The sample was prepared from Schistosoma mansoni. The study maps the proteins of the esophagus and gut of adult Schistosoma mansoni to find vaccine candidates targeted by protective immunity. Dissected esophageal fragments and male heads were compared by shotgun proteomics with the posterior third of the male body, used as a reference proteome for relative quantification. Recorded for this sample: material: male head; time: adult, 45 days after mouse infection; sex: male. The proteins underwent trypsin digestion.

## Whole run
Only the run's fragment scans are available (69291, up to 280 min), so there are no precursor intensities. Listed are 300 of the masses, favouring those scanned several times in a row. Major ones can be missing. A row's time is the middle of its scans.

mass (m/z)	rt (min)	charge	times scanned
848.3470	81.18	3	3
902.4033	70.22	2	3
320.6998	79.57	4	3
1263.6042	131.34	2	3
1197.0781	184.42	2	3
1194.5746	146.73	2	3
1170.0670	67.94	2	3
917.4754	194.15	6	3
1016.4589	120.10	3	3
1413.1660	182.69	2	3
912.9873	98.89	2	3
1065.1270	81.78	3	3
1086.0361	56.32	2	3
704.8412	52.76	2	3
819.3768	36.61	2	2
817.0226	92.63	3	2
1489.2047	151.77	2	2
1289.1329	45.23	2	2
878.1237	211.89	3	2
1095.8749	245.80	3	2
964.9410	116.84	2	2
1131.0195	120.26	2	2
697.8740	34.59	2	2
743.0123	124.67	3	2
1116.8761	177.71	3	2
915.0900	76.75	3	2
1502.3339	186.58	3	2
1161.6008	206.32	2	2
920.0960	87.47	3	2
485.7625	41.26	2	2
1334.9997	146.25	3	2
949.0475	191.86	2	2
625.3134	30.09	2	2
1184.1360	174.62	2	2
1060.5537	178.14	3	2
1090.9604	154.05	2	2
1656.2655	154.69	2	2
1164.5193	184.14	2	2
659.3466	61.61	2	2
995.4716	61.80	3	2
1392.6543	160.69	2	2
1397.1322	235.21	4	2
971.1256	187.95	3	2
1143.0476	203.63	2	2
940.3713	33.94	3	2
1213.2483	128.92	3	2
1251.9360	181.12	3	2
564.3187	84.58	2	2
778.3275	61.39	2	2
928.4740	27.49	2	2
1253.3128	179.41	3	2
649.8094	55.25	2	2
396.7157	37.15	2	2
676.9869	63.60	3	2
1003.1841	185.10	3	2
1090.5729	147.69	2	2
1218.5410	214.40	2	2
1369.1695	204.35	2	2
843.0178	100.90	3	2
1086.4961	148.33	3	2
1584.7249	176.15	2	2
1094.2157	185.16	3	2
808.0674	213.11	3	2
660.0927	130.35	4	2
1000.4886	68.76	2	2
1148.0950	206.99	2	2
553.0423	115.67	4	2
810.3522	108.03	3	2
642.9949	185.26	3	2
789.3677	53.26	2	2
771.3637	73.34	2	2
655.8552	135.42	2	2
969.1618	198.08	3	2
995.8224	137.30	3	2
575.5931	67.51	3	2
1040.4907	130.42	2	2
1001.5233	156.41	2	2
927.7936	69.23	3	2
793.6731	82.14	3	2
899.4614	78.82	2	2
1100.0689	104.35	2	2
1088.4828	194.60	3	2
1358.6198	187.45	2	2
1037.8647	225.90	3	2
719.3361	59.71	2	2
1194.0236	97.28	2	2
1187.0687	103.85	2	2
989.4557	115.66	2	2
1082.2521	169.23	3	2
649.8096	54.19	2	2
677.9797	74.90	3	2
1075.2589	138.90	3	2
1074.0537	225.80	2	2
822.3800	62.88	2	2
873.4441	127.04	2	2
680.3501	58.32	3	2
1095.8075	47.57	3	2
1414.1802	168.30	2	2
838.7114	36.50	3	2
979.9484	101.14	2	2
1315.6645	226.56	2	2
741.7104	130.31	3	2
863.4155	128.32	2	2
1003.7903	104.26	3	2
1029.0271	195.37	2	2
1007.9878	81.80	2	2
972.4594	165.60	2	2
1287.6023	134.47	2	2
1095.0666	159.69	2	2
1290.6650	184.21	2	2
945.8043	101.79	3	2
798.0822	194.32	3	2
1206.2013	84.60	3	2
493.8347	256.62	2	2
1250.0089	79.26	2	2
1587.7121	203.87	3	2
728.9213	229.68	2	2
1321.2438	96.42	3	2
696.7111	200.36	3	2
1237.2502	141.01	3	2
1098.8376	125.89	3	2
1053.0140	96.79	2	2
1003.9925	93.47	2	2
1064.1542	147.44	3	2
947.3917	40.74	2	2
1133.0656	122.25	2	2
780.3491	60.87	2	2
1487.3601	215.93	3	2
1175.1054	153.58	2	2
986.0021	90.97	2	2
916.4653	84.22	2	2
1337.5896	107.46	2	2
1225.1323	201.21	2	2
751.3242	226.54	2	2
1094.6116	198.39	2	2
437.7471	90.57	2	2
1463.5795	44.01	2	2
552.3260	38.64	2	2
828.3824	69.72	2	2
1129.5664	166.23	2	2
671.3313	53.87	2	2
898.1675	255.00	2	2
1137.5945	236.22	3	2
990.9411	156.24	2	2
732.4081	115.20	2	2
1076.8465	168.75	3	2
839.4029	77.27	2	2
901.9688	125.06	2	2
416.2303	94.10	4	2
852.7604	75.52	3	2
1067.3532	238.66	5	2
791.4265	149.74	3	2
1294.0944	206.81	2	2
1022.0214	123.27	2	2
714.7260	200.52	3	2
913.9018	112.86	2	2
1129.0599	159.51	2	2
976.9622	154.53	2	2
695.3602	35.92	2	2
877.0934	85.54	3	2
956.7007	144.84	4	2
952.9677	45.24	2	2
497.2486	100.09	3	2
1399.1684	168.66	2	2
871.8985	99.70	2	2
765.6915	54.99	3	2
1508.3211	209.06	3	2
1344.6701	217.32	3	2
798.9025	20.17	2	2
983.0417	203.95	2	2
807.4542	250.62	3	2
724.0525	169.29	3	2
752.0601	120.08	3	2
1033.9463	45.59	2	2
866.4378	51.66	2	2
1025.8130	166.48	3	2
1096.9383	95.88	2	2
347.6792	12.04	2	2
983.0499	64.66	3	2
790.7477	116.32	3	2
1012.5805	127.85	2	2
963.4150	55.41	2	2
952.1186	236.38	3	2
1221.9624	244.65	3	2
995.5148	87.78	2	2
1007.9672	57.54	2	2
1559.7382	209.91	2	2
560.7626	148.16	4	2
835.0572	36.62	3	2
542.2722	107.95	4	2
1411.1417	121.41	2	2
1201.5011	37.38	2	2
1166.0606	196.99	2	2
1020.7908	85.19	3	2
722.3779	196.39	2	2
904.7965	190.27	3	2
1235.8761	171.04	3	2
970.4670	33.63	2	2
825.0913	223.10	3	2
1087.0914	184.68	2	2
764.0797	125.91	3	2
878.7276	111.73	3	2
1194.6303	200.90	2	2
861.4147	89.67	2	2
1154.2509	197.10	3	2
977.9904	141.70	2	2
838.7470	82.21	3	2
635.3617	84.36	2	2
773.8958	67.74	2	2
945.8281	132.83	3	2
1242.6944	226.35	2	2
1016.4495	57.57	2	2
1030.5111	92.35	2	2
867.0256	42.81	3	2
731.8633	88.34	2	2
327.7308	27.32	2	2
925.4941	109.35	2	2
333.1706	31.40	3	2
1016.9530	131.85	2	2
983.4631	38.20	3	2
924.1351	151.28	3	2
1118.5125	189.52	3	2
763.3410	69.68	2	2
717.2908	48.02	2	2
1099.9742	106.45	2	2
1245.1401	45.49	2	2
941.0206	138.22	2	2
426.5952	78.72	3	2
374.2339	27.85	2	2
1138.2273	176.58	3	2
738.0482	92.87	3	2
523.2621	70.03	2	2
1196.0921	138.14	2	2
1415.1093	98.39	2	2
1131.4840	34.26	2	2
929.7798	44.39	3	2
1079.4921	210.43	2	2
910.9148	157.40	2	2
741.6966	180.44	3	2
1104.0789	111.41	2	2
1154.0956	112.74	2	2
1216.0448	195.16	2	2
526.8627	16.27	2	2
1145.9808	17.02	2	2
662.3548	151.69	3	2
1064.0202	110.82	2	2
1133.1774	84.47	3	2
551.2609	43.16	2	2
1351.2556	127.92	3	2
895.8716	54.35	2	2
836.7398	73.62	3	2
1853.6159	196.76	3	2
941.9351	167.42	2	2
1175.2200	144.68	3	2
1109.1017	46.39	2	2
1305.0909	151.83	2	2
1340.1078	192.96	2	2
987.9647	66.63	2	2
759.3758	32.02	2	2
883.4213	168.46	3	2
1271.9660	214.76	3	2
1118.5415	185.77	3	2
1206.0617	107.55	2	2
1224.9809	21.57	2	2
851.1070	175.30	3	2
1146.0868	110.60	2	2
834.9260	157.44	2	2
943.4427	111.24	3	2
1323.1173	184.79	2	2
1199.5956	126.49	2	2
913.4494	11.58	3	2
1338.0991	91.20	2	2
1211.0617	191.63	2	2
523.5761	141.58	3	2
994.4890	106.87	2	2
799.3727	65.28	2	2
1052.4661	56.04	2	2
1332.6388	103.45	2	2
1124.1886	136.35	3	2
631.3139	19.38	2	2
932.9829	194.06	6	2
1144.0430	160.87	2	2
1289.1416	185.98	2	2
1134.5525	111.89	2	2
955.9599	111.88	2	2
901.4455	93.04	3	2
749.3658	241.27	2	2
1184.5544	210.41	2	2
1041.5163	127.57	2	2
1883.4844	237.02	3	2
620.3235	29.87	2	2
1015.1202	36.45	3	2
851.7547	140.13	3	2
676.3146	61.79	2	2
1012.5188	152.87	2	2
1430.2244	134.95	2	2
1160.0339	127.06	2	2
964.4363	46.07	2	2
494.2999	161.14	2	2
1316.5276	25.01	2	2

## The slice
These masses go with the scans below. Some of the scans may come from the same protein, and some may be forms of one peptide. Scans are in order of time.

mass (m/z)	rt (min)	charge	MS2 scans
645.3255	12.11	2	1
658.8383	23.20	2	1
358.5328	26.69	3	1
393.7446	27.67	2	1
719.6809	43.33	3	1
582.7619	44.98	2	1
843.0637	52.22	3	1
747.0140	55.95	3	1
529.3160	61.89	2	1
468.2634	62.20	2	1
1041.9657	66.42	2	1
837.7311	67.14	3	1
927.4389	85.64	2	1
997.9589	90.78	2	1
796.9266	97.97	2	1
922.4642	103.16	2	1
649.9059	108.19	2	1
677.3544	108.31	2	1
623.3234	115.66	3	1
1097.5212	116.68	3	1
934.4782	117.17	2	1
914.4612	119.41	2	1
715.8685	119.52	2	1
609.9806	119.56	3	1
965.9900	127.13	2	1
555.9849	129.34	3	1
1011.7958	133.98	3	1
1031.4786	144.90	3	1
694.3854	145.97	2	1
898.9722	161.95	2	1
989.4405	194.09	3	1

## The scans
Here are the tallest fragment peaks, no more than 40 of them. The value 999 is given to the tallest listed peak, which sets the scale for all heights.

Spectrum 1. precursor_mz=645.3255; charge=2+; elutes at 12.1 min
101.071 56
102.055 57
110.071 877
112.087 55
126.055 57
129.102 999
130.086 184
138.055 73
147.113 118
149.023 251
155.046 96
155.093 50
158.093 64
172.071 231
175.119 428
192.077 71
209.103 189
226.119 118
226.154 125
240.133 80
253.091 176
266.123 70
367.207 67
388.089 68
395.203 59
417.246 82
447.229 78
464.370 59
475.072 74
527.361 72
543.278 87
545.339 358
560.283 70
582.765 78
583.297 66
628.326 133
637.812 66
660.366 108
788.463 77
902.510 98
Peptide call: GNTDNKDKLER (0.99)
Source protein: Phosphate transporter (A0A5K4F443)
Annotated peaks:
- 102.055: imm(E)
- 112.087: imm(R-NH3)
- 155.046: b2-NH3
- 158.093: y1-NH3
- 172.071: b2
- 175.119: y1
- 417.246: y3
- 545.339: y4
- 660.366: y5
- 788.463: y6
- 902.510: y7

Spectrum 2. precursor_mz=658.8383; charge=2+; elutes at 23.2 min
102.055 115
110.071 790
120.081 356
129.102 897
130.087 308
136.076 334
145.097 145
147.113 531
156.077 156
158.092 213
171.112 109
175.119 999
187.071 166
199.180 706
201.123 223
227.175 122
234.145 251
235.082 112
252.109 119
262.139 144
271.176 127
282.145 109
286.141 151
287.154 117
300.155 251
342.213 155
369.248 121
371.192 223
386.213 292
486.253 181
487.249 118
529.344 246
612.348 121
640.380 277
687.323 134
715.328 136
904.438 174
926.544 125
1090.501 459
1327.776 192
Peptide call: LIGEGEDKVNDK (0.90)
Source protein: Pol polyprotein (Q6IFU1)
Annotated peaks:
- 102.055: imm(E)
- 129.102: y1-H2O
- 130.087: y1-NH3
- 147.113: y1
- 199.180: a2
- 227.175: b2
- 262.139: y2
- 282.145: IGE-H2O internal
- 300.155: IGE internal
- 342.213: KVN internal
- 904.438: y8
- 1090.501: y10

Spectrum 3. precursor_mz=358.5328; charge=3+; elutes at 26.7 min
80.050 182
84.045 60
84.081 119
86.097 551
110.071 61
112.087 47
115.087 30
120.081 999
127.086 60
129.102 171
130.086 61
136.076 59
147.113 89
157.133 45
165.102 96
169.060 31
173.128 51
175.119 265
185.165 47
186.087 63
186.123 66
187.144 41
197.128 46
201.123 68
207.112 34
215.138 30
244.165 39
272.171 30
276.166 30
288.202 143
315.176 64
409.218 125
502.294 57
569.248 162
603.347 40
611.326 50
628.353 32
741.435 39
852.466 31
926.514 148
Peptide call: FGQLAERPR (0.98)
Source protein: Pol polyprotein (Q6IFU1)
Annotated peaks:
- 84.045: imm(E-H2O)
- 86.097: imm(L/I)
- 112.087: imm(R-NH3)
- 120.081: imm(F)
- 175.119: y1
- 186.087: GQ internal
- 272.171: y2
- 611.326: y5-NH3
- 628.353: y5
- 741.435: y6
- 852.466: y7-NH3
- 926.514: y8

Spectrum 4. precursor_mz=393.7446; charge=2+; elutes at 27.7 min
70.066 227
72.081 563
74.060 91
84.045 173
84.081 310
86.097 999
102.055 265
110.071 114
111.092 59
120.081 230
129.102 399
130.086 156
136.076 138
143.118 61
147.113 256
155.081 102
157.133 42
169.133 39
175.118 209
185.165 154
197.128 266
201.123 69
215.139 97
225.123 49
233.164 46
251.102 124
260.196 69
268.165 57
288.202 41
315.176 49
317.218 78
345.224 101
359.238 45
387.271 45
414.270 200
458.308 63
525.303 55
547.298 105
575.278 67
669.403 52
Peptide call: VGTAVALR (0.99)
Source protein: C-terminal-binding protein 2 (A0A3Q0KVC6)
Annotated peaks:
- 72.081: imm(V)
- 74.060: imm(T)
- 86.097: imm(L/I)
- 129.102: a2
- 175.118: y1
- 288.202: y2
- 359.238: y3
- 458.308: y4
- 669.403: y7-H2O

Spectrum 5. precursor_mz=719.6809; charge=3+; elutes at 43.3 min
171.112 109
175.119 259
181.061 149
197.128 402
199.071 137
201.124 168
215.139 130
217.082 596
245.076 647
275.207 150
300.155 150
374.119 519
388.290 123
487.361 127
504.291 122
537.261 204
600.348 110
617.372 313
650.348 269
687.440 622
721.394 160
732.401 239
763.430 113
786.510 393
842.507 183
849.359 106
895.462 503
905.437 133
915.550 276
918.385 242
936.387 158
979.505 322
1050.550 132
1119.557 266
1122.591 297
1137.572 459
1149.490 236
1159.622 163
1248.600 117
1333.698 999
Peptide call: GTHGEHTESVGGIYDLSNKR (0.90)
Source protein: Taurocyamine kinase (Smp_194770, P16641)
Annotated peaks:
- 175.119: y1
- 504.291: y4
- 600.348: y5-NH3
- 617.372: y5
- 732.401: y6
- 849.359: b8
- 895.462: y7
- 936.387: b9
- 1122.591: y10
- 1149.490: b12

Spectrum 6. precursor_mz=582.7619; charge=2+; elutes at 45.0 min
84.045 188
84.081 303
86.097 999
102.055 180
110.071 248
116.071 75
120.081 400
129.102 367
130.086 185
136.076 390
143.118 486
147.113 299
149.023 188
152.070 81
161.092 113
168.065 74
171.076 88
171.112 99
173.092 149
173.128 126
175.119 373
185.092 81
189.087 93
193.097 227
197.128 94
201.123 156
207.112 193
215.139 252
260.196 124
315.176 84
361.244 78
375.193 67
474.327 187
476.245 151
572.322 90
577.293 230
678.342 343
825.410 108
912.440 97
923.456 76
Peptide call: none found

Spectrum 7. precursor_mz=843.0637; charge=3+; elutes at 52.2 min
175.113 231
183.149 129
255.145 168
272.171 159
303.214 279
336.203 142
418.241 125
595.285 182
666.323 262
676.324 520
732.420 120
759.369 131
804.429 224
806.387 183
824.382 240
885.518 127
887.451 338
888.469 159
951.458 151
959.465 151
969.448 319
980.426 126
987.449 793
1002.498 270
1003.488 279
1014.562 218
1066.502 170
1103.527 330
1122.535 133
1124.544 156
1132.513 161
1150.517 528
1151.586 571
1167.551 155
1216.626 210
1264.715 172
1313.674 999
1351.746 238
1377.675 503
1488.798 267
Peptide call: GLTGEHAGTYYPLTDM(+15.99)KEEDRK (0.99)
Source protein: Taurocyamine kinase (Smp_194770, P16641)
Annotated peaks:
- 303.214: y2
- 418.241: y3
- 595.285: b6
- 666.323: b7
- 676.324: y5
- 804.429: y6
- 806.387: b9-H2O
- 824.382: b9
- 951.458: y7
- 959.465: a10
- 969.448: b10-H2O
- 987.449: b10
- 1066.502: y8
- 1132.513: b11-H2O
- 1150.517: b11
- 1167.551: y9
- 1216.626: y10-CH4SO
- 1313.674: y11-CH4SO
- 1377.675: y11

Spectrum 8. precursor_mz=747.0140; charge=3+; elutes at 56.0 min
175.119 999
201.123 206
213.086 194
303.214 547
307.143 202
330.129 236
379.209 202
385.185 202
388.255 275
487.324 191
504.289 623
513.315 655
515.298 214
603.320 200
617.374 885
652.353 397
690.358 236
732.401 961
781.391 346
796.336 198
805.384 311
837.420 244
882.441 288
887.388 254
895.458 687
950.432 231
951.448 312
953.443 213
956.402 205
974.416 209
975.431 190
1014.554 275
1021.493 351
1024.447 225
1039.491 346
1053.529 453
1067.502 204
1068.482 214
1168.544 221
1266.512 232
Peptide call: GLYGEHTESPDGTYDISNKR (0.99)
Source protein: Taurocyamine kinase (Smp_194770, P16641)
Annotated peaks:
- 175.119: y1
- 201.123: IS internal
- 213.086: PD internal
- 303.214: y2
- 504.289: y4
- 617.374: y5
- 732.401: y6
- 887.388: b8
- 895.458: y7
- 953.443: y17²⁺
- 956.402: b9-H2O
- 974.416: b9
- 1024.447: b19-NH3²⁺
- 1053.529: y9
- 1168.544: y10
Apparently also in the isolation window: RLTGSHETSSINDFSSGVANR [z=3] - y6 603.320, b6 652.353, b7 781.391, y8 837.420, b8 882.441

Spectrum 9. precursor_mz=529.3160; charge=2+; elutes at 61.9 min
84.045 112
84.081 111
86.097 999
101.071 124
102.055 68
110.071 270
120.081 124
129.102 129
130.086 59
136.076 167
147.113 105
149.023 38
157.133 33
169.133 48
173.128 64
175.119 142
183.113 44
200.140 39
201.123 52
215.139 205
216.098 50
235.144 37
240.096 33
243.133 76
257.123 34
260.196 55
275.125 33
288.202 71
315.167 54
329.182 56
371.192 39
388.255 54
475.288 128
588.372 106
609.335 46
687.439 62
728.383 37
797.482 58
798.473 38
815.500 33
Peptide call: LEQVISGALK (0.99)
Source protein: Taurocyamine kinase (Smp_194770, P16641)
Annotated peaks:
- 84.045: imm(E-H2O)
- 84.081: imm(K-NH3)
- 86.097: imm(L/I)
- 101.071: imm(Q)
- 102.055: imm(E)
- 129.102: y1-H2O
- 130.086: y1-NH3
- 147.113: y1
- 173.128: IS-CO internal
- 183.113: IS-H2O internal
- 201.123: IS internal
- 215.139: a2
- 216.098: SGA internal
- 243.133: b2
- 260.196: y2
- 329.182: ISGA internal
- 371.192: b3
- 388.255: y4
- 475.288: y5
- 588.372: y6
- 687.439: y7
- 797.482: y8-H2O
- 798.473: y8-NH3
- 815.500: y8

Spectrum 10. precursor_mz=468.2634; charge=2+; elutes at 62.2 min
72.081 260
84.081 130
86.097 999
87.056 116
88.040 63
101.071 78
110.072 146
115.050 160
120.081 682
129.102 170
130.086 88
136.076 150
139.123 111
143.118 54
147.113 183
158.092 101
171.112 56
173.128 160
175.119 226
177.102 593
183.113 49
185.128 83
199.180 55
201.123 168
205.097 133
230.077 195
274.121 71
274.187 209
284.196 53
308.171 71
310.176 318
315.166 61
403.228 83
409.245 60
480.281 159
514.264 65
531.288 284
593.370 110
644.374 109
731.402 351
Peptide call: GGDLIAVYK (0.99)
Source protein: Taurocyamine kinase (Smp_194770, P16641)
Annotated peaks:
- 72.081: imm(V)
- 84.081: imm(K-NH3)
- 86.097: imm(L/I)
- 87.056: a2
- 88.040: imm(D)
- 115.050: b2
- 129.102: y1-H2O
- 130.086: y1-NH3
- 136.076: imm(Y)
- 147.113: y1
- 230.077: b3
- 284.196: IAV internal
- 310.176: y2
- 409.245: y3
- 480.281: y4
- 593.370: y5

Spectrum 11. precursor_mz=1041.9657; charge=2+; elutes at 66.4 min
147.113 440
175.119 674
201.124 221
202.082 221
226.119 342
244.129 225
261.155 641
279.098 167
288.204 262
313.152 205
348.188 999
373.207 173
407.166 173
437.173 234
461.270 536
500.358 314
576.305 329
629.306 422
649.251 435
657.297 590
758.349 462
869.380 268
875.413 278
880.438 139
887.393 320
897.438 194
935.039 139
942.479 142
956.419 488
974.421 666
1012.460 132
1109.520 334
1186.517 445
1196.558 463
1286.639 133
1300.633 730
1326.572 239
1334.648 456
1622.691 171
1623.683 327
Compared with scan 8, this peptide measures about 156.10 Da lighter. Shared peaks include that scan's b8 and b9. Shifted by that mass: scan 8's y2 to 147.113 (y1 here), y4 to 348.188 (y3 here), y5 to 461.270 (y4 here), y6 to 576.305 (y5 here), y9 to 897.438 (y8 here).
Peptide call: GLYGEHTESPDGTYDISNK (0.99)
Source protein: Taurocyamine kinase (Smp_194770, P16641)
Annotated peaks:
- 147.113: y1
- 201.124: IS internal
- 202.082: SN internal
- 244.129: y2-NH3
- 261.155: y2
- 279.098: YD internal
- 348.188: y3
- 461.270: y4
- 576.305: y5
- 629.306: a6
- 649.251: PDGTYD internal
- 657.297: b6
- 758.349: b7
- 869.380: b8-H2O
- 887.393: b8
- 897.438: y8
- 956.419: b9-H2O
- 974.421: b9
- 1012.460: y9
- 1109.520: y10
- 1186.517: b11
- 1196.558: y11
- 1326.572: b13-H2O
- 1622.691: b15
- 1623.683: b15 iso1

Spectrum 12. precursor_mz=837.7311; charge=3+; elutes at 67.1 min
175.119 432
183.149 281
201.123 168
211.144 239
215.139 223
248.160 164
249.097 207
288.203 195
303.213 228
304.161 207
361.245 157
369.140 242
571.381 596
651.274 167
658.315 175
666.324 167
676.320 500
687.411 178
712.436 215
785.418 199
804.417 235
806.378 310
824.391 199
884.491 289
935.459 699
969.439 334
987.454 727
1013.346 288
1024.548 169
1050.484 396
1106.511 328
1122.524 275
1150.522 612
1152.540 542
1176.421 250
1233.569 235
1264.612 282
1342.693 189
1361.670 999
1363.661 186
Against scan 7, the neutral mass is about 16.00 Da lighter. The peaks in common include that scan's b7, b9, b10, b11, y2, y5 and y6. Shifted by that mass: scan 7's y7 to 935.459, y8 to 1050.484, y11 to 1361.670.
Peptide call: GLTGEHAGTYYPLTDMKEEDRK (0.90)
Source protein: Taurocyamine kinase (Smp_194770, P16641)
Annotated peaks:
- 183.149: PL-CO internal
- 211.144: PL internal
- 215.139: LT internal
- 303.213: y2
- 658.315: y5-H2O
- 666.324: b7
- 676.320: y5
- 804.417: y6
- 806.378: b9-H2O
- 824.391: b9
- 935.459: y7
- 969.439: b10-H2O
- 987.454: b10
- 1050.484: y8
- 1122.524: a11
- 1150.522: b11
- 1264.612: y10
- 1361.670: y11

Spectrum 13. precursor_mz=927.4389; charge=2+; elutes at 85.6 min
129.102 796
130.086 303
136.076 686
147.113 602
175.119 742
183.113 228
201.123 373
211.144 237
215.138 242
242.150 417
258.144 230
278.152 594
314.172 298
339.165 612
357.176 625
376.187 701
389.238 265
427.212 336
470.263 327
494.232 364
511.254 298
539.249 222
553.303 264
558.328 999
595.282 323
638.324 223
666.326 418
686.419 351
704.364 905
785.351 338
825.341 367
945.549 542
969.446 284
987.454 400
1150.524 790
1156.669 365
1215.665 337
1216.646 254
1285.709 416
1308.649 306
Compared with scan 12, the neutral mass is about 657.31 Da lighter. Recurring here: that scan's b7, b10 and b11. Moved by the same mass: that scan's y6 to 147.113 (y1 here), y7 to 278.152 (y2 here), y11 to 704.364 (y6 here).
Peptide call: GLTGEHAGTYYPLTDMK (0.90)
Source protein: Taurocyamine kinase (Smp_194770, P16641)
Annotated peaks:
- 129.102: y1-H2O
- 130.086: y1-NH3
- 136.076: imm(Y)
- 147.113: y1
- 278.152: y2
- 494.232: y4
- 595.282: b6
- 638.324: a7
- 666.326: b7
- 704.364: y6
- 969.446: b10-H2O
- 987.454: b10
- 1150.524: b11

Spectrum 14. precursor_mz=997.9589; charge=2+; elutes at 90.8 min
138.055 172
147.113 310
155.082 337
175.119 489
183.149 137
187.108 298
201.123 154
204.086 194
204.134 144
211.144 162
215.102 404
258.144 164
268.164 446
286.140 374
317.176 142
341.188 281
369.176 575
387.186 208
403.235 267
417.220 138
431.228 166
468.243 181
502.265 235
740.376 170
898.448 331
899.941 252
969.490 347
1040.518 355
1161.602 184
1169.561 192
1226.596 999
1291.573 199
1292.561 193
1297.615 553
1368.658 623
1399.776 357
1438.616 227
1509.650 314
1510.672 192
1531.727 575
Peptide call: DVATVAFC(+57.02)DASSTSEIHGK (0.99)
Source protein: C-terminal-binding protein 2 (A0A3Q0KVC6)
Annotated peaks:
- 147.113: y1
- 187.108: a2
- 204.134: y2
- 215.102: b2
- 258.144: a3
- 286.140: b3
- 341.188: y3
- 369.176: b4-H2O
- 387.186: b4
- 468.243: b5-H2O
- 1291.573: y12
- 1438.616: y13
- 1509.650: y14

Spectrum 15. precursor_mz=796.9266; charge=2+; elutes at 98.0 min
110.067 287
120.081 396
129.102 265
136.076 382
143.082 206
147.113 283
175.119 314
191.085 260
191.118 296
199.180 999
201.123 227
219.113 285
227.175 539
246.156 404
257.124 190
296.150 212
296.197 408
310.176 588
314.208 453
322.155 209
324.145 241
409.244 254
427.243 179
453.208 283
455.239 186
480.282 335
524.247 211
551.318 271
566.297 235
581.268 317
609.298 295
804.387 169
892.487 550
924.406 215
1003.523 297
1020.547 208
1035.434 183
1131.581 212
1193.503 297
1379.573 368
Peptide call: IISMQQGGNLAAVYK (0.99)
Source protein: Taurocyamine kinase (Smp_194770, P16641)
Annotated peaks:
- 129.102: y1-H2O
- 136.076: imm(Y)
- 143.082: AA internal
- 147.113: y1
- 199.180: a2
- 201.123: IS internal
- 227.175: b2
- 257.124: QQ internal
- 296.197: b3-H2O
- 310.176: y2
- 314.208: b3
- 409.244: y3
- 480.282: y4
- 551.318: y5
- 566.297: y11-NH3²⁺
- 892.487: y9
- 1003.523: y10-NH3
- 1020.547: y10
- 1131.581: y11-NH3

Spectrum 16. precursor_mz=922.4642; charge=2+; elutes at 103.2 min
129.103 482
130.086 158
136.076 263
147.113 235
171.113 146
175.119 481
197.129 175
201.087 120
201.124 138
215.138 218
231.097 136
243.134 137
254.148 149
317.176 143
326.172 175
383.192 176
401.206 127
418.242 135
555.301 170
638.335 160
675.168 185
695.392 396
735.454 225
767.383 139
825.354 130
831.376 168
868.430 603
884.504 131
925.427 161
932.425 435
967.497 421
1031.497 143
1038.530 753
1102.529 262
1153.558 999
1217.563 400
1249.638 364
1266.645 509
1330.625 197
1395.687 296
Peptide call: LGLTELDAVTEM(+15.99)HSGVR (0.99)
Source protein: Taurocyamine kinase (Smp_194770, P16641)
Annotated peaks:
- 171.113: b2
- 175.119: y1
- 401.206: GLTE internal
- 418.242: y4
- 555.301: y5
- 638.335: y6-CH4SO
- 767.383: y7-CH4SO
- 831.376: y7
- 868.430: y8-CH4SO
- 932.425: y8
- 967.497: y9-CH4SO
- 1031.497: y9
- 1038.530: y10-CH4SO
- 1102.529: y10
- 1153.558: y11-CH4SO
- 1217.563: y11
- 1266.645: y12-CH4SO
- 1330.625: y12
- 1395.687: y13-CH4SO

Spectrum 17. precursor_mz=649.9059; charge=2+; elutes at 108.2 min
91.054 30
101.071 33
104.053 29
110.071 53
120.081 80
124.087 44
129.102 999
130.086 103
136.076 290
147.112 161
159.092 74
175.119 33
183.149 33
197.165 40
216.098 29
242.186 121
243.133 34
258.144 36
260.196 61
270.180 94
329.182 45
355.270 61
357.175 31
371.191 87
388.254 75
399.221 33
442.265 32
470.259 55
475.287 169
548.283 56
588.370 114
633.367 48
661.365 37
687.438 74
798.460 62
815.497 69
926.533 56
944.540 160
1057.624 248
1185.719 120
Against scan 9, this peptide measures about 241.18 Da heavier. The peaks in common include that scan's y1, y2, y4, y5, y6, y7 and y8.
Peptide call: IKLEQVISGALK (0.99)
Source protein: Taurocyamine kinase (Smp_194770, P16641)
Annotated peaks:
- 101.071: imm(Q)
- 129.102: y1-H2O
- 130.086: y1-NH3
- 147.112: y1
- 216.098: SGA internal
- 242.186: b2
- 243.133: LE internal
- 258.144: ISG internal
- 260.196: y2
- 329.182: ISGA internal
- 355.270: b3
- 357.175: EQV internal
- 371.191: LEQ internal
- 388.254: y4
- 470.259: LEQV internal
- 475.287: y5
- 588.370: y6
- 687.438: y7
- 815.497: y8
- 926.533: y9-H2O
- 944.540: y9
- 1057.624: y10
- 1185.719: y11

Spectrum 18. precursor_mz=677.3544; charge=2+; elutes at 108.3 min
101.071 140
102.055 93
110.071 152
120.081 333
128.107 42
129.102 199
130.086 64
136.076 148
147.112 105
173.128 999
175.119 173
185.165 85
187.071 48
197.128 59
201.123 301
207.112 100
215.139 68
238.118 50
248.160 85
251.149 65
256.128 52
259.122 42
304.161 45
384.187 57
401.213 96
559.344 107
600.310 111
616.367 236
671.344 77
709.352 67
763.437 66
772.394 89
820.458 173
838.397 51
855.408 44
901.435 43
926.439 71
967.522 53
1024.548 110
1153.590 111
Peptide call: TVEGFGFGPTLTK (0.99)
Source protein: Taurocyamine kinase (Smp_194770, P16641)
Annotated peaks:
- 102.055: imm(E)
- 120.081: imm(F)
- 129.102: y1-H2O
- 130.086: y1-NH3
- 147.112: y1
- 173.128: a2
- 187.071: EG internal
- 197.128: TL-H2O internal
- 201.123: b2
- 215.139: TL internal
- 238.118: GPT-H2O internal
- 248.160: y2
- 256.128: GPT internal
- 559.344: y5
- 616.367: y6
- 763.437: y7
- 820.458: y8
- 967.522: y9
- 1024.548: y10
- 1153.590: y11

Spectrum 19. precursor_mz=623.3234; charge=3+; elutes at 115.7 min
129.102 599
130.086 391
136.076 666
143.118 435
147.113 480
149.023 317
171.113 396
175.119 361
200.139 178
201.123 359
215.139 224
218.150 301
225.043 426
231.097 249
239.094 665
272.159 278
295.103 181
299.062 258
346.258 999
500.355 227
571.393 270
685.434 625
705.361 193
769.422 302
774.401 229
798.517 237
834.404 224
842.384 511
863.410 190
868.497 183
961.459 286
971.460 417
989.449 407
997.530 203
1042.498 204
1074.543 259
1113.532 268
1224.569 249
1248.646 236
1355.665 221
Peptide call: LGLTELQAAHEMAEGVAK (0.90)
Source protein: Taurocyamine kinase (Smp_194770, P16641)
Annotated peaks:
- 129.102: y1-H2O
- 130.086: y1-NH3
- 143.118: a2
- 147.113: y1
- 171.113: b2
- 200.139: y2-H2O
- 201.123: y2-NH3
- 218.150: y2
- 272.159: GLT internal
- 705.361: y7
- 834.404: y8
- 971.460: y9
- 1042.498: y10
- 1113.532: y11
- 1224.569: y12-NH3

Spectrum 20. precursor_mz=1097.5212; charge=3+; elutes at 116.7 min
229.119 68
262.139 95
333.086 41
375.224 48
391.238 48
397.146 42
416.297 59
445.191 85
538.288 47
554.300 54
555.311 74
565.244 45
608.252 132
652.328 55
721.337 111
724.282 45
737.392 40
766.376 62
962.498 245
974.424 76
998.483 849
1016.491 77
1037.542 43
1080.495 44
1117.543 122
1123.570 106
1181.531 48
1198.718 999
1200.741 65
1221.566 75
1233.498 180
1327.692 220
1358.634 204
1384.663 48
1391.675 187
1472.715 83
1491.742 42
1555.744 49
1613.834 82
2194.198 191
Peptide call: ISTALHNLSGEYEGTYYPLTGM(+15.99)SEEDRIK (0.90)
Source protein: Taurocyamine kinase (Smp_194770, P16641)
Annotated peaks:
- 416.297: y3
- 737.392: b7
- 1016.491: y9-CH4SO
- 1080.495: y9
- 1117.543: y10-CH4SO
- 1123.570: b11
- 1181.531: y10
- 1391.675: y12
- 1555.744: b15-H2O
Apparently also in the isolation window: FC(+57.02)DGLMIHSGDPVNNYIDK [z=2] - y2 262.139, y3 375.224, y4 538.288, y5 652.328, y6 766.376, y8 962.498, b8 974.424, y11 1221.566, b11 1233.498, y12 1358.634

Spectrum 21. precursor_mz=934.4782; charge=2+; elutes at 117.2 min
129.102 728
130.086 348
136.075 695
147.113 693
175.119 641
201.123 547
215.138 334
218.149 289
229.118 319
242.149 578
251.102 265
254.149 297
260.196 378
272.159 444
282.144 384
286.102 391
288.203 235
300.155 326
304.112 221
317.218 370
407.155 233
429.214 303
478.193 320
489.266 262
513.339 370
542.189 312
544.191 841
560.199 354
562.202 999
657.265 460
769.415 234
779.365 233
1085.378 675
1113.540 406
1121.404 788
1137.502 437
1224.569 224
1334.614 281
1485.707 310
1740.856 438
The same neutral mass as scan 19, in a different charge state, but 2 min later. The peaks in common include that scan's y1, y2 and y11.
Peptide call: LGLTELQAAHEMAEGVAK (0.55)
Source protein: Taurocyamine kinase (Smp_194770, P16641), if the peptide is right
Annotated peaks:
- 129.102: y1-H2O
- 130.086: y1-NH3
- 147.113: y1
- 201.123: y2-NH3
- 218.149: y2
- 317.218: y3
- 1113.540: y11
- 1224.569: y12-NH3

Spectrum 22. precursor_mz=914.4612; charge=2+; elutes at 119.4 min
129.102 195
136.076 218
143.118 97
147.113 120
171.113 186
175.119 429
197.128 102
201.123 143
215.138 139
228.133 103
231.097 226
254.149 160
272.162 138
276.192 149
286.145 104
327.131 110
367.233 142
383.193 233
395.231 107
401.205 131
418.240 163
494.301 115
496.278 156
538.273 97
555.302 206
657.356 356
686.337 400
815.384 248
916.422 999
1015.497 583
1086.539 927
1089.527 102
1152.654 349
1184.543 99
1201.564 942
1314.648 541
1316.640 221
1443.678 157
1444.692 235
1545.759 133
Relative to scan 16, the neutral mass is about 16.01 Da lighter. Shared peaks include scan 16's b2, y1, y4 and y5. Moved by the same mass: that scan's y7 to 815.384, y8 to 916.422, y9 to 1015.497, y10 to 1086.539, y11 to 1201.564.
Peptide call: LGLTELDAVTEMHSGVR (0.90)
Source protein: Taurocyamine kinase (Smp_194770, P16641)
Annotated peaks:
- 143.118: a2
- 171.113: b2
- 175.119: y1
- 197.128: LT-H2O internal
- 201.123: VT internal
- 215.138: LT internal
- 231.097: TE internal
- 254.149: GLT-H2O internal
- 272.162: GLT internal
- 367.233: b4-H2O
- 401.205: GLTE internal
- 418.240: y4
- 496.278: b5-H2O
- 538.273: y5-NH3
- 555.302: y5
- 686.337: y6
- 815.384: y7
- 916.422: y8
- 1015.497: y9
- 1086.539: y10
- 1184.543: y11-NH3
- 1201.564: y11
- 1314.648: y12
- 1443.678: y13
- 1444.692: y13 iso1

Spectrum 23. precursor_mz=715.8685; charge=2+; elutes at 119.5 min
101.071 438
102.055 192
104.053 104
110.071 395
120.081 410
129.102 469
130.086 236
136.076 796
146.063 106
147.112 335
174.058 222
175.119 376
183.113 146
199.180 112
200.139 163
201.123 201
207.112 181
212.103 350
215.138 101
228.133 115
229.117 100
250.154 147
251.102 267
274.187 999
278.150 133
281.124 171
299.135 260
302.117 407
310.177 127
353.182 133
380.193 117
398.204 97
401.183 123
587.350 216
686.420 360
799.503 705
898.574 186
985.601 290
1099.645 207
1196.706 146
Peptide call: (+42.01)-MQVESLQNLQAK (0.85)
Source protein: Taurocyamine kinase (Smp_194770, P16641)
Annotated peaks:
- 101.071: imm(Q)
- 102.055: imm(E)
- 104.053: imm(M)
- 129.102: y1-H2O
- 130.086: y1-NH3
- 146.063: a1
- 147.112: y1
- 174.058: b1
- 200.139: y2-H2O
- 201.123: y2-NH3
- 302.117: b2
- 401.183: b3
Apparently also in the isolation window: YAPNSVLVVVDVR [z=2] - y1 175.119, y2 274.187, y5 587.350, y6 686.420, y7 799.503, y8 898.574, y9 985.601, y10 1099.645, y11 1196.706

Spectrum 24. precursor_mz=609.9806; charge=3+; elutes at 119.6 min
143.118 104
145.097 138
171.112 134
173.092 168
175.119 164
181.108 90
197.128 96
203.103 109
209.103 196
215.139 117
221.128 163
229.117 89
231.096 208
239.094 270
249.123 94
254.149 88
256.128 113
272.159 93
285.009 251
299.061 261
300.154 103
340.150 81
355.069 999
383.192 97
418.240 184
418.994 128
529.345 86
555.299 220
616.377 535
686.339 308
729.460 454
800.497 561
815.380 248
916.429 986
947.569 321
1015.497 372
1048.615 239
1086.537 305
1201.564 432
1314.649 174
The same neutral mass as scan 22, in a different charge state and at about the same time. Shared peaks include scan 22's y5, y6, y7, y8, y9, y10, y11 and y12.
Peptide call: LGLTELDAVTEMHSGVR (0.98)
Source protein: Taurocyamine kinase (Smp_194770, P16641)
Annotated peaks:
- 143.118: a2
- 171.112: b2
- 175.119: y1
- 254.149: GLT-H2O internal
- 272.159: GLT internal
- 300.154: LDA internal
- 418.240: y4
- 555.299: y5
- 686.339: y6
- 815.380: y7
- 916.429: y8
- 1015.497: y9
- 1086.537: y10
- 1201.564: y11
- 1314.649: y12

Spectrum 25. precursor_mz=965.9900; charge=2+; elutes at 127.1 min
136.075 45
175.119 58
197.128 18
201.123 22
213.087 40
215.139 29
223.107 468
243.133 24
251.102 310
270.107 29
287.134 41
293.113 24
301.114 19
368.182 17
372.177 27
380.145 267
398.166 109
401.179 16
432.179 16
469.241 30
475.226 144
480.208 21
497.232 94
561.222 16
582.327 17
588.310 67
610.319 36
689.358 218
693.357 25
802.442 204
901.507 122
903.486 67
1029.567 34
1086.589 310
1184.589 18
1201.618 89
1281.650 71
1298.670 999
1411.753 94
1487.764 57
Peptide call: ETGRYIDISVNQHSRR (0.60)
Annotated peaks:
- 136.075: imm(Y)
- 175.119: y1
- 213.087: b2-H2O
- 270.107: b3-H2O
- 1487.764: y12

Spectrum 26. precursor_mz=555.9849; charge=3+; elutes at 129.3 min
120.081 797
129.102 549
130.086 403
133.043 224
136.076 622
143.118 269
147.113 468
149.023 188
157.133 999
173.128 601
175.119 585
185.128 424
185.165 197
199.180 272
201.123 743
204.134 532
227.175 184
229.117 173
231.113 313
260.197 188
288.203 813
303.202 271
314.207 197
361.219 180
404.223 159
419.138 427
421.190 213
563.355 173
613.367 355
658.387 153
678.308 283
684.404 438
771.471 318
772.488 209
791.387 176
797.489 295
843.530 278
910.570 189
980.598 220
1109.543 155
Peptide call: LAMEQLHALTGQLIK (0.90)
Source protein: Jab1/MPN domain metalloenzyme (M67 family) (A0A3Q0KLT6)
Annotated peaks:
- 129.102: y1-H2O
- 130.086: y1-NH3
- 147.113: y1
- 157.133: a2
- 185.128: b2
- 260.197: y2
- 772.488: y7
- 843.530: y8

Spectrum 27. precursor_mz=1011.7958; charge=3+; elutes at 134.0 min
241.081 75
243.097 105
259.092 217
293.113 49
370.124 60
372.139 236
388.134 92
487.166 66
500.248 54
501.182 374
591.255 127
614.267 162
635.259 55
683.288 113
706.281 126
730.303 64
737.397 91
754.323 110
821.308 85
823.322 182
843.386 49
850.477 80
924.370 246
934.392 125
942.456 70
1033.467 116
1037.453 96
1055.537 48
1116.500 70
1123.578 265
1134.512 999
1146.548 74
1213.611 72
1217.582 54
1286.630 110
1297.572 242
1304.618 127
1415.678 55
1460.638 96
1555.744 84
Against scan 20, this peptide measures about 257.18 Da lighter. The peaks in common include scan 20's b7 and b11. Shifted by that mass: that scan's y9 to 823.322 (y7 here), y10 to 924.370 (y8 here), y12 to 1134.512 (y10 here).
Peptide call: ISTALHNLSGEYEGTYYPLTGMSEEDR (0.90)
Source protein: Taurocyamine kinase (Smp_194770, P16641)
Annotated peaks:
- 241.081: EE-H2O internal
- 259.092: EE internal
- 293.113: EY internal
- 635.259: y5
- 737.397: b7
- 823.322: y7
- 850.477: b8
- 924.370: y8
- 1037.453: y9
- 1116.500: y10-H2O
- 1123.578: b11
- 1134.512: y10
- 1286.630: b12
- 1297.572: y11
- 1415.678: b13
- 1460.638: y12
- 1555.744: b15-H2O

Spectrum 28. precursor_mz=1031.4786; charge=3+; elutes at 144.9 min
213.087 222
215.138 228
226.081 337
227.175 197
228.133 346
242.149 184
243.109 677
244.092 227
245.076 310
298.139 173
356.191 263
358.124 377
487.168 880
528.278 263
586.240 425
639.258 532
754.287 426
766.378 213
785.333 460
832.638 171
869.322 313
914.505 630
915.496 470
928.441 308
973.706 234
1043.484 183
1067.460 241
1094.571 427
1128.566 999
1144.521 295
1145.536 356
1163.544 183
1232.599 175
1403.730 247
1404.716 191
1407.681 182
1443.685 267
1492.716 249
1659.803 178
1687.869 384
Peptide call: NQLNWVLDYSSSDQNAITDGSHNLTN(+0.98)GK (0.30); or NQLNWVLDYSSSDQNAITDGSHN(+0.98)LTNGK (0.10)
The fragments leave the site open.
Source protein: Phosphate transporter (A0A5K4F443), if the peptide is right
Annotated peaks (first sequence):
- 226.081: b2-NH3
- 243.109: b2
- 356.191: b3
- 766.378: y7-H2O
- 928.441: y9
- 1043.484: y10
- 1128.566: b9-H2O
- 1144.521: y11
- 1407.681: b12

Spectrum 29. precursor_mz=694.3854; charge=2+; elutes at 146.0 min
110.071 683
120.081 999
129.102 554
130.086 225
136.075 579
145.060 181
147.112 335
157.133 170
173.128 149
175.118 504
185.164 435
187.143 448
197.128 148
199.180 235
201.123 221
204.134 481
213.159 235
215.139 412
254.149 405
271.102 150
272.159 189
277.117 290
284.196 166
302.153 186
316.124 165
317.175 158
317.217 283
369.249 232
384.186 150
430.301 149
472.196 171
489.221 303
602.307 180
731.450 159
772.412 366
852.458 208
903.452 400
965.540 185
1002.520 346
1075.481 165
Peptide call: ASLIVMGLLPC(+57.02)GR as its M+1 isotope (0.85)
Annotated peaks:
- 175.118: y1
- 254.149: b3-H2O
- 272.159: b3
- 284.196: GLL internal
- 302.153: MGL internal
- 472.196: y4-NH3
- 489.221: y4
- 602.307: y5
- 772.412: y7
- 903.452: y8
- 1002.520: y9

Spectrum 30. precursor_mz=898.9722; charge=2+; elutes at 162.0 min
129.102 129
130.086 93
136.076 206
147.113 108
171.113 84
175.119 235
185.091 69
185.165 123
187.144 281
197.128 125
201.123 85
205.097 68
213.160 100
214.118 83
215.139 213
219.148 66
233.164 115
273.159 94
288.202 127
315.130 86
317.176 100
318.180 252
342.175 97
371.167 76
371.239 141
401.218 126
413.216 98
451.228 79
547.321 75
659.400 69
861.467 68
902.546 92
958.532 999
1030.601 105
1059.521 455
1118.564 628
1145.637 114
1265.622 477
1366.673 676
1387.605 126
Peptide call: LGFITFC(+57.02)PSNLGTTLR (0.99)
Source protein: Taurocyamine kinase (Smp_194770, P16641)
Annotated peaks:
- 171.113: b2
- 175.119: y1
- 185.091: PS internal
- 187.144: IT-CO internal
- 197.128: IT-H2O internal
- 205.097: GF internal
- 215.139: IT internal
- 288.202: y2
- 318.180: b3
- 371.239: y3-H2O
- 547.321: y5
- 861.467: y8
- 958.532: y9
- 1118.564: y10
- 1265.622: y11
- 1366.673: y12

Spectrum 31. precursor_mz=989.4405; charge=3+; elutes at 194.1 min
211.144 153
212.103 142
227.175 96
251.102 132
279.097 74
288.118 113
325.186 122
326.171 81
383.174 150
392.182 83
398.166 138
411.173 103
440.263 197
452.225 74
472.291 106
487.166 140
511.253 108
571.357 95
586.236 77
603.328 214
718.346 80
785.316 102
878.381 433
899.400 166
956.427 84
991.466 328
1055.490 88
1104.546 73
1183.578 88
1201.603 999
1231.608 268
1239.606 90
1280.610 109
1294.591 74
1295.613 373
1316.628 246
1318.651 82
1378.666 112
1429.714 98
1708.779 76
Peptide call: TGEAEC(+57.02)YSTFIDYLDPLIC(+57.02)DYHGVK (0.90)
Source protein: Taurocyamine kinase (Smp_194770, P16641)
Annotated peaks:
- 211.144: PL internal
- 227.175: LI internal
- 251.102: YS internal
- 279.097: DY internal
- 288.118: b3
- 326.171: LDP internal
- 392.182: IDY internal
- 440.263: y4
- 603.328: y5
- 718.346: y6
- 878.381: y7
- 991.466: y8
- 1104.546: y9
- 1183.578: y10-H2O
- 1201.603: y10
- 1316.628: y11
- 1429.714: y12

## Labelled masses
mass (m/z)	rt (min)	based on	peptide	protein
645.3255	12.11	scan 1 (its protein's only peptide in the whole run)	GNTDNKDKLER	Phosphate transporter (A0A5K4F443) (rests on one peptide)
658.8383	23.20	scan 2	LIGEGEDKVNDK	Pol polyprotein (Q6IFU1)
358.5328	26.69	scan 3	FGQLAERPR	Pol polyprotein (Q6IFU1)
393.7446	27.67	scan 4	VGTAVALR	C-terminal-binding protein 2 (A0A3Q0KVC6)
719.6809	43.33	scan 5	GTHGEHTESVGGIYDLSNKR	Smp_194770
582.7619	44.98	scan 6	not assigned	-
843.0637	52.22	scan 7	GLTGEHAGTYYPLTDM(+15.99)KEEDRK	Smp_194770
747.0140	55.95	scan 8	GLYGEHTESPDGTYDISNKR	Smp_194770
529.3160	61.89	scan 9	LEQVISGALK	Smp_194770
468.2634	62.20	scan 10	GGDLIAVYK	Smp_194770
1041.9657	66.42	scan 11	GLYGEHTESPDGTYDISNK	Smp_194770
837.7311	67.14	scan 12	GLTGEHAGTYYPLTDMKEEDRK	Smp_194770
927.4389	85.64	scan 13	GLTGEHAGTYYPLTDMK	Smp_194770
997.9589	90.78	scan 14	DVATVAFC(+57.02)DASSTSEIHGK	C-terminal-binding protein 2 (A0A3Q0KVC6)
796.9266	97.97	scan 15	IISMQQGGNLAAVYK	Smp_194770
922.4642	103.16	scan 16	LGLTELDAVTEM(+15.99)HSGVR	Smp_194770
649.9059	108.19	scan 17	IKLEQVISGALK	Smp_194770
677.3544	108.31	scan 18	TVEGFGFGPTLTK	Smp_194770
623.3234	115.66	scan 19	LGLTELQAAHEMAEGVAK	Smp_194770
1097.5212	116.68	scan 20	ISTALHNLSGEYEGTYYPLTGM(+15.99)SEEDRIK	Smp_194770
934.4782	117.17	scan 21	LGLTELQAAHEMAEGVAK (uncertain)	Smp_194770, if the peptide is right
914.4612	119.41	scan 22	LGLTELDAVTEMHSGVR	Smp_194770
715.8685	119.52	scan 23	(+42.01)-MQVESLQNLQAK	Smp_194770
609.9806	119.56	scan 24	LGLTELDAVTEMHSGVR	Smp_194770
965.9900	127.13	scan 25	ETGRYIDISVNQHSRR (uncertain)	-
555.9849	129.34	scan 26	LAMEQLHALTGQLIK	Jab1/MPN domain metalloenzyme (M67 family) (A0A3Q0KLT6)
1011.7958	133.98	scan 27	ISTALHNLSGEYEGTYYPLTGMSEEDR	Smp_194770
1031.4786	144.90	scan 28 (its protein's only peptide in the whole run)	NQLNWVLDYSSSDQNAITDGSHNLTN(+0.98)GK (only a guess)	Phosphate transporter (A0A5K4F443), if the peptide is right (rests on one peptide)
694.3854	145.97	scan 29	ASLIVMGLLPC(+57.02)GR as its M+1 isotope	-
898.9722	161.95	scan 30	LGFITFC(+57.02)PSNLGTTLR	Smp_194770
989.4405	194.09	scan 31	TGEAEC(+57.02)YSTFIDYLDPLIC(+57.02)DYHGVK	Smp_194770

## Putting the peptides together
- Scans 2 and 3: 2 peptides of Pol polyprotein (Q6IFU1). These scans cover residues 13-24 and 270-278 of its 1680 residues.
- Scans 4 and 14: 2 peptides of C-terminal-binding protein 2 (A0A3Q0KVC6). These scans cover residues 34-52 and 172-179 of its 595 residues.
- Scans 5, 7, 8, 9, 10, 11, 12, 13, 15, 16, 17, 18, 19, 20, 22, 23, 24, 27, 30 and 31: 17 peptides of Taurocyamine kinase (Smp_194770, P16641). These scans cover residues 31-42, 157-169, 179-207, 263-271, 292-307, 336-355, 357-373, 457-481, 536-569, 620-634, 700-719 and 721-738 of its 746 residues. Scan 21 may belong here too.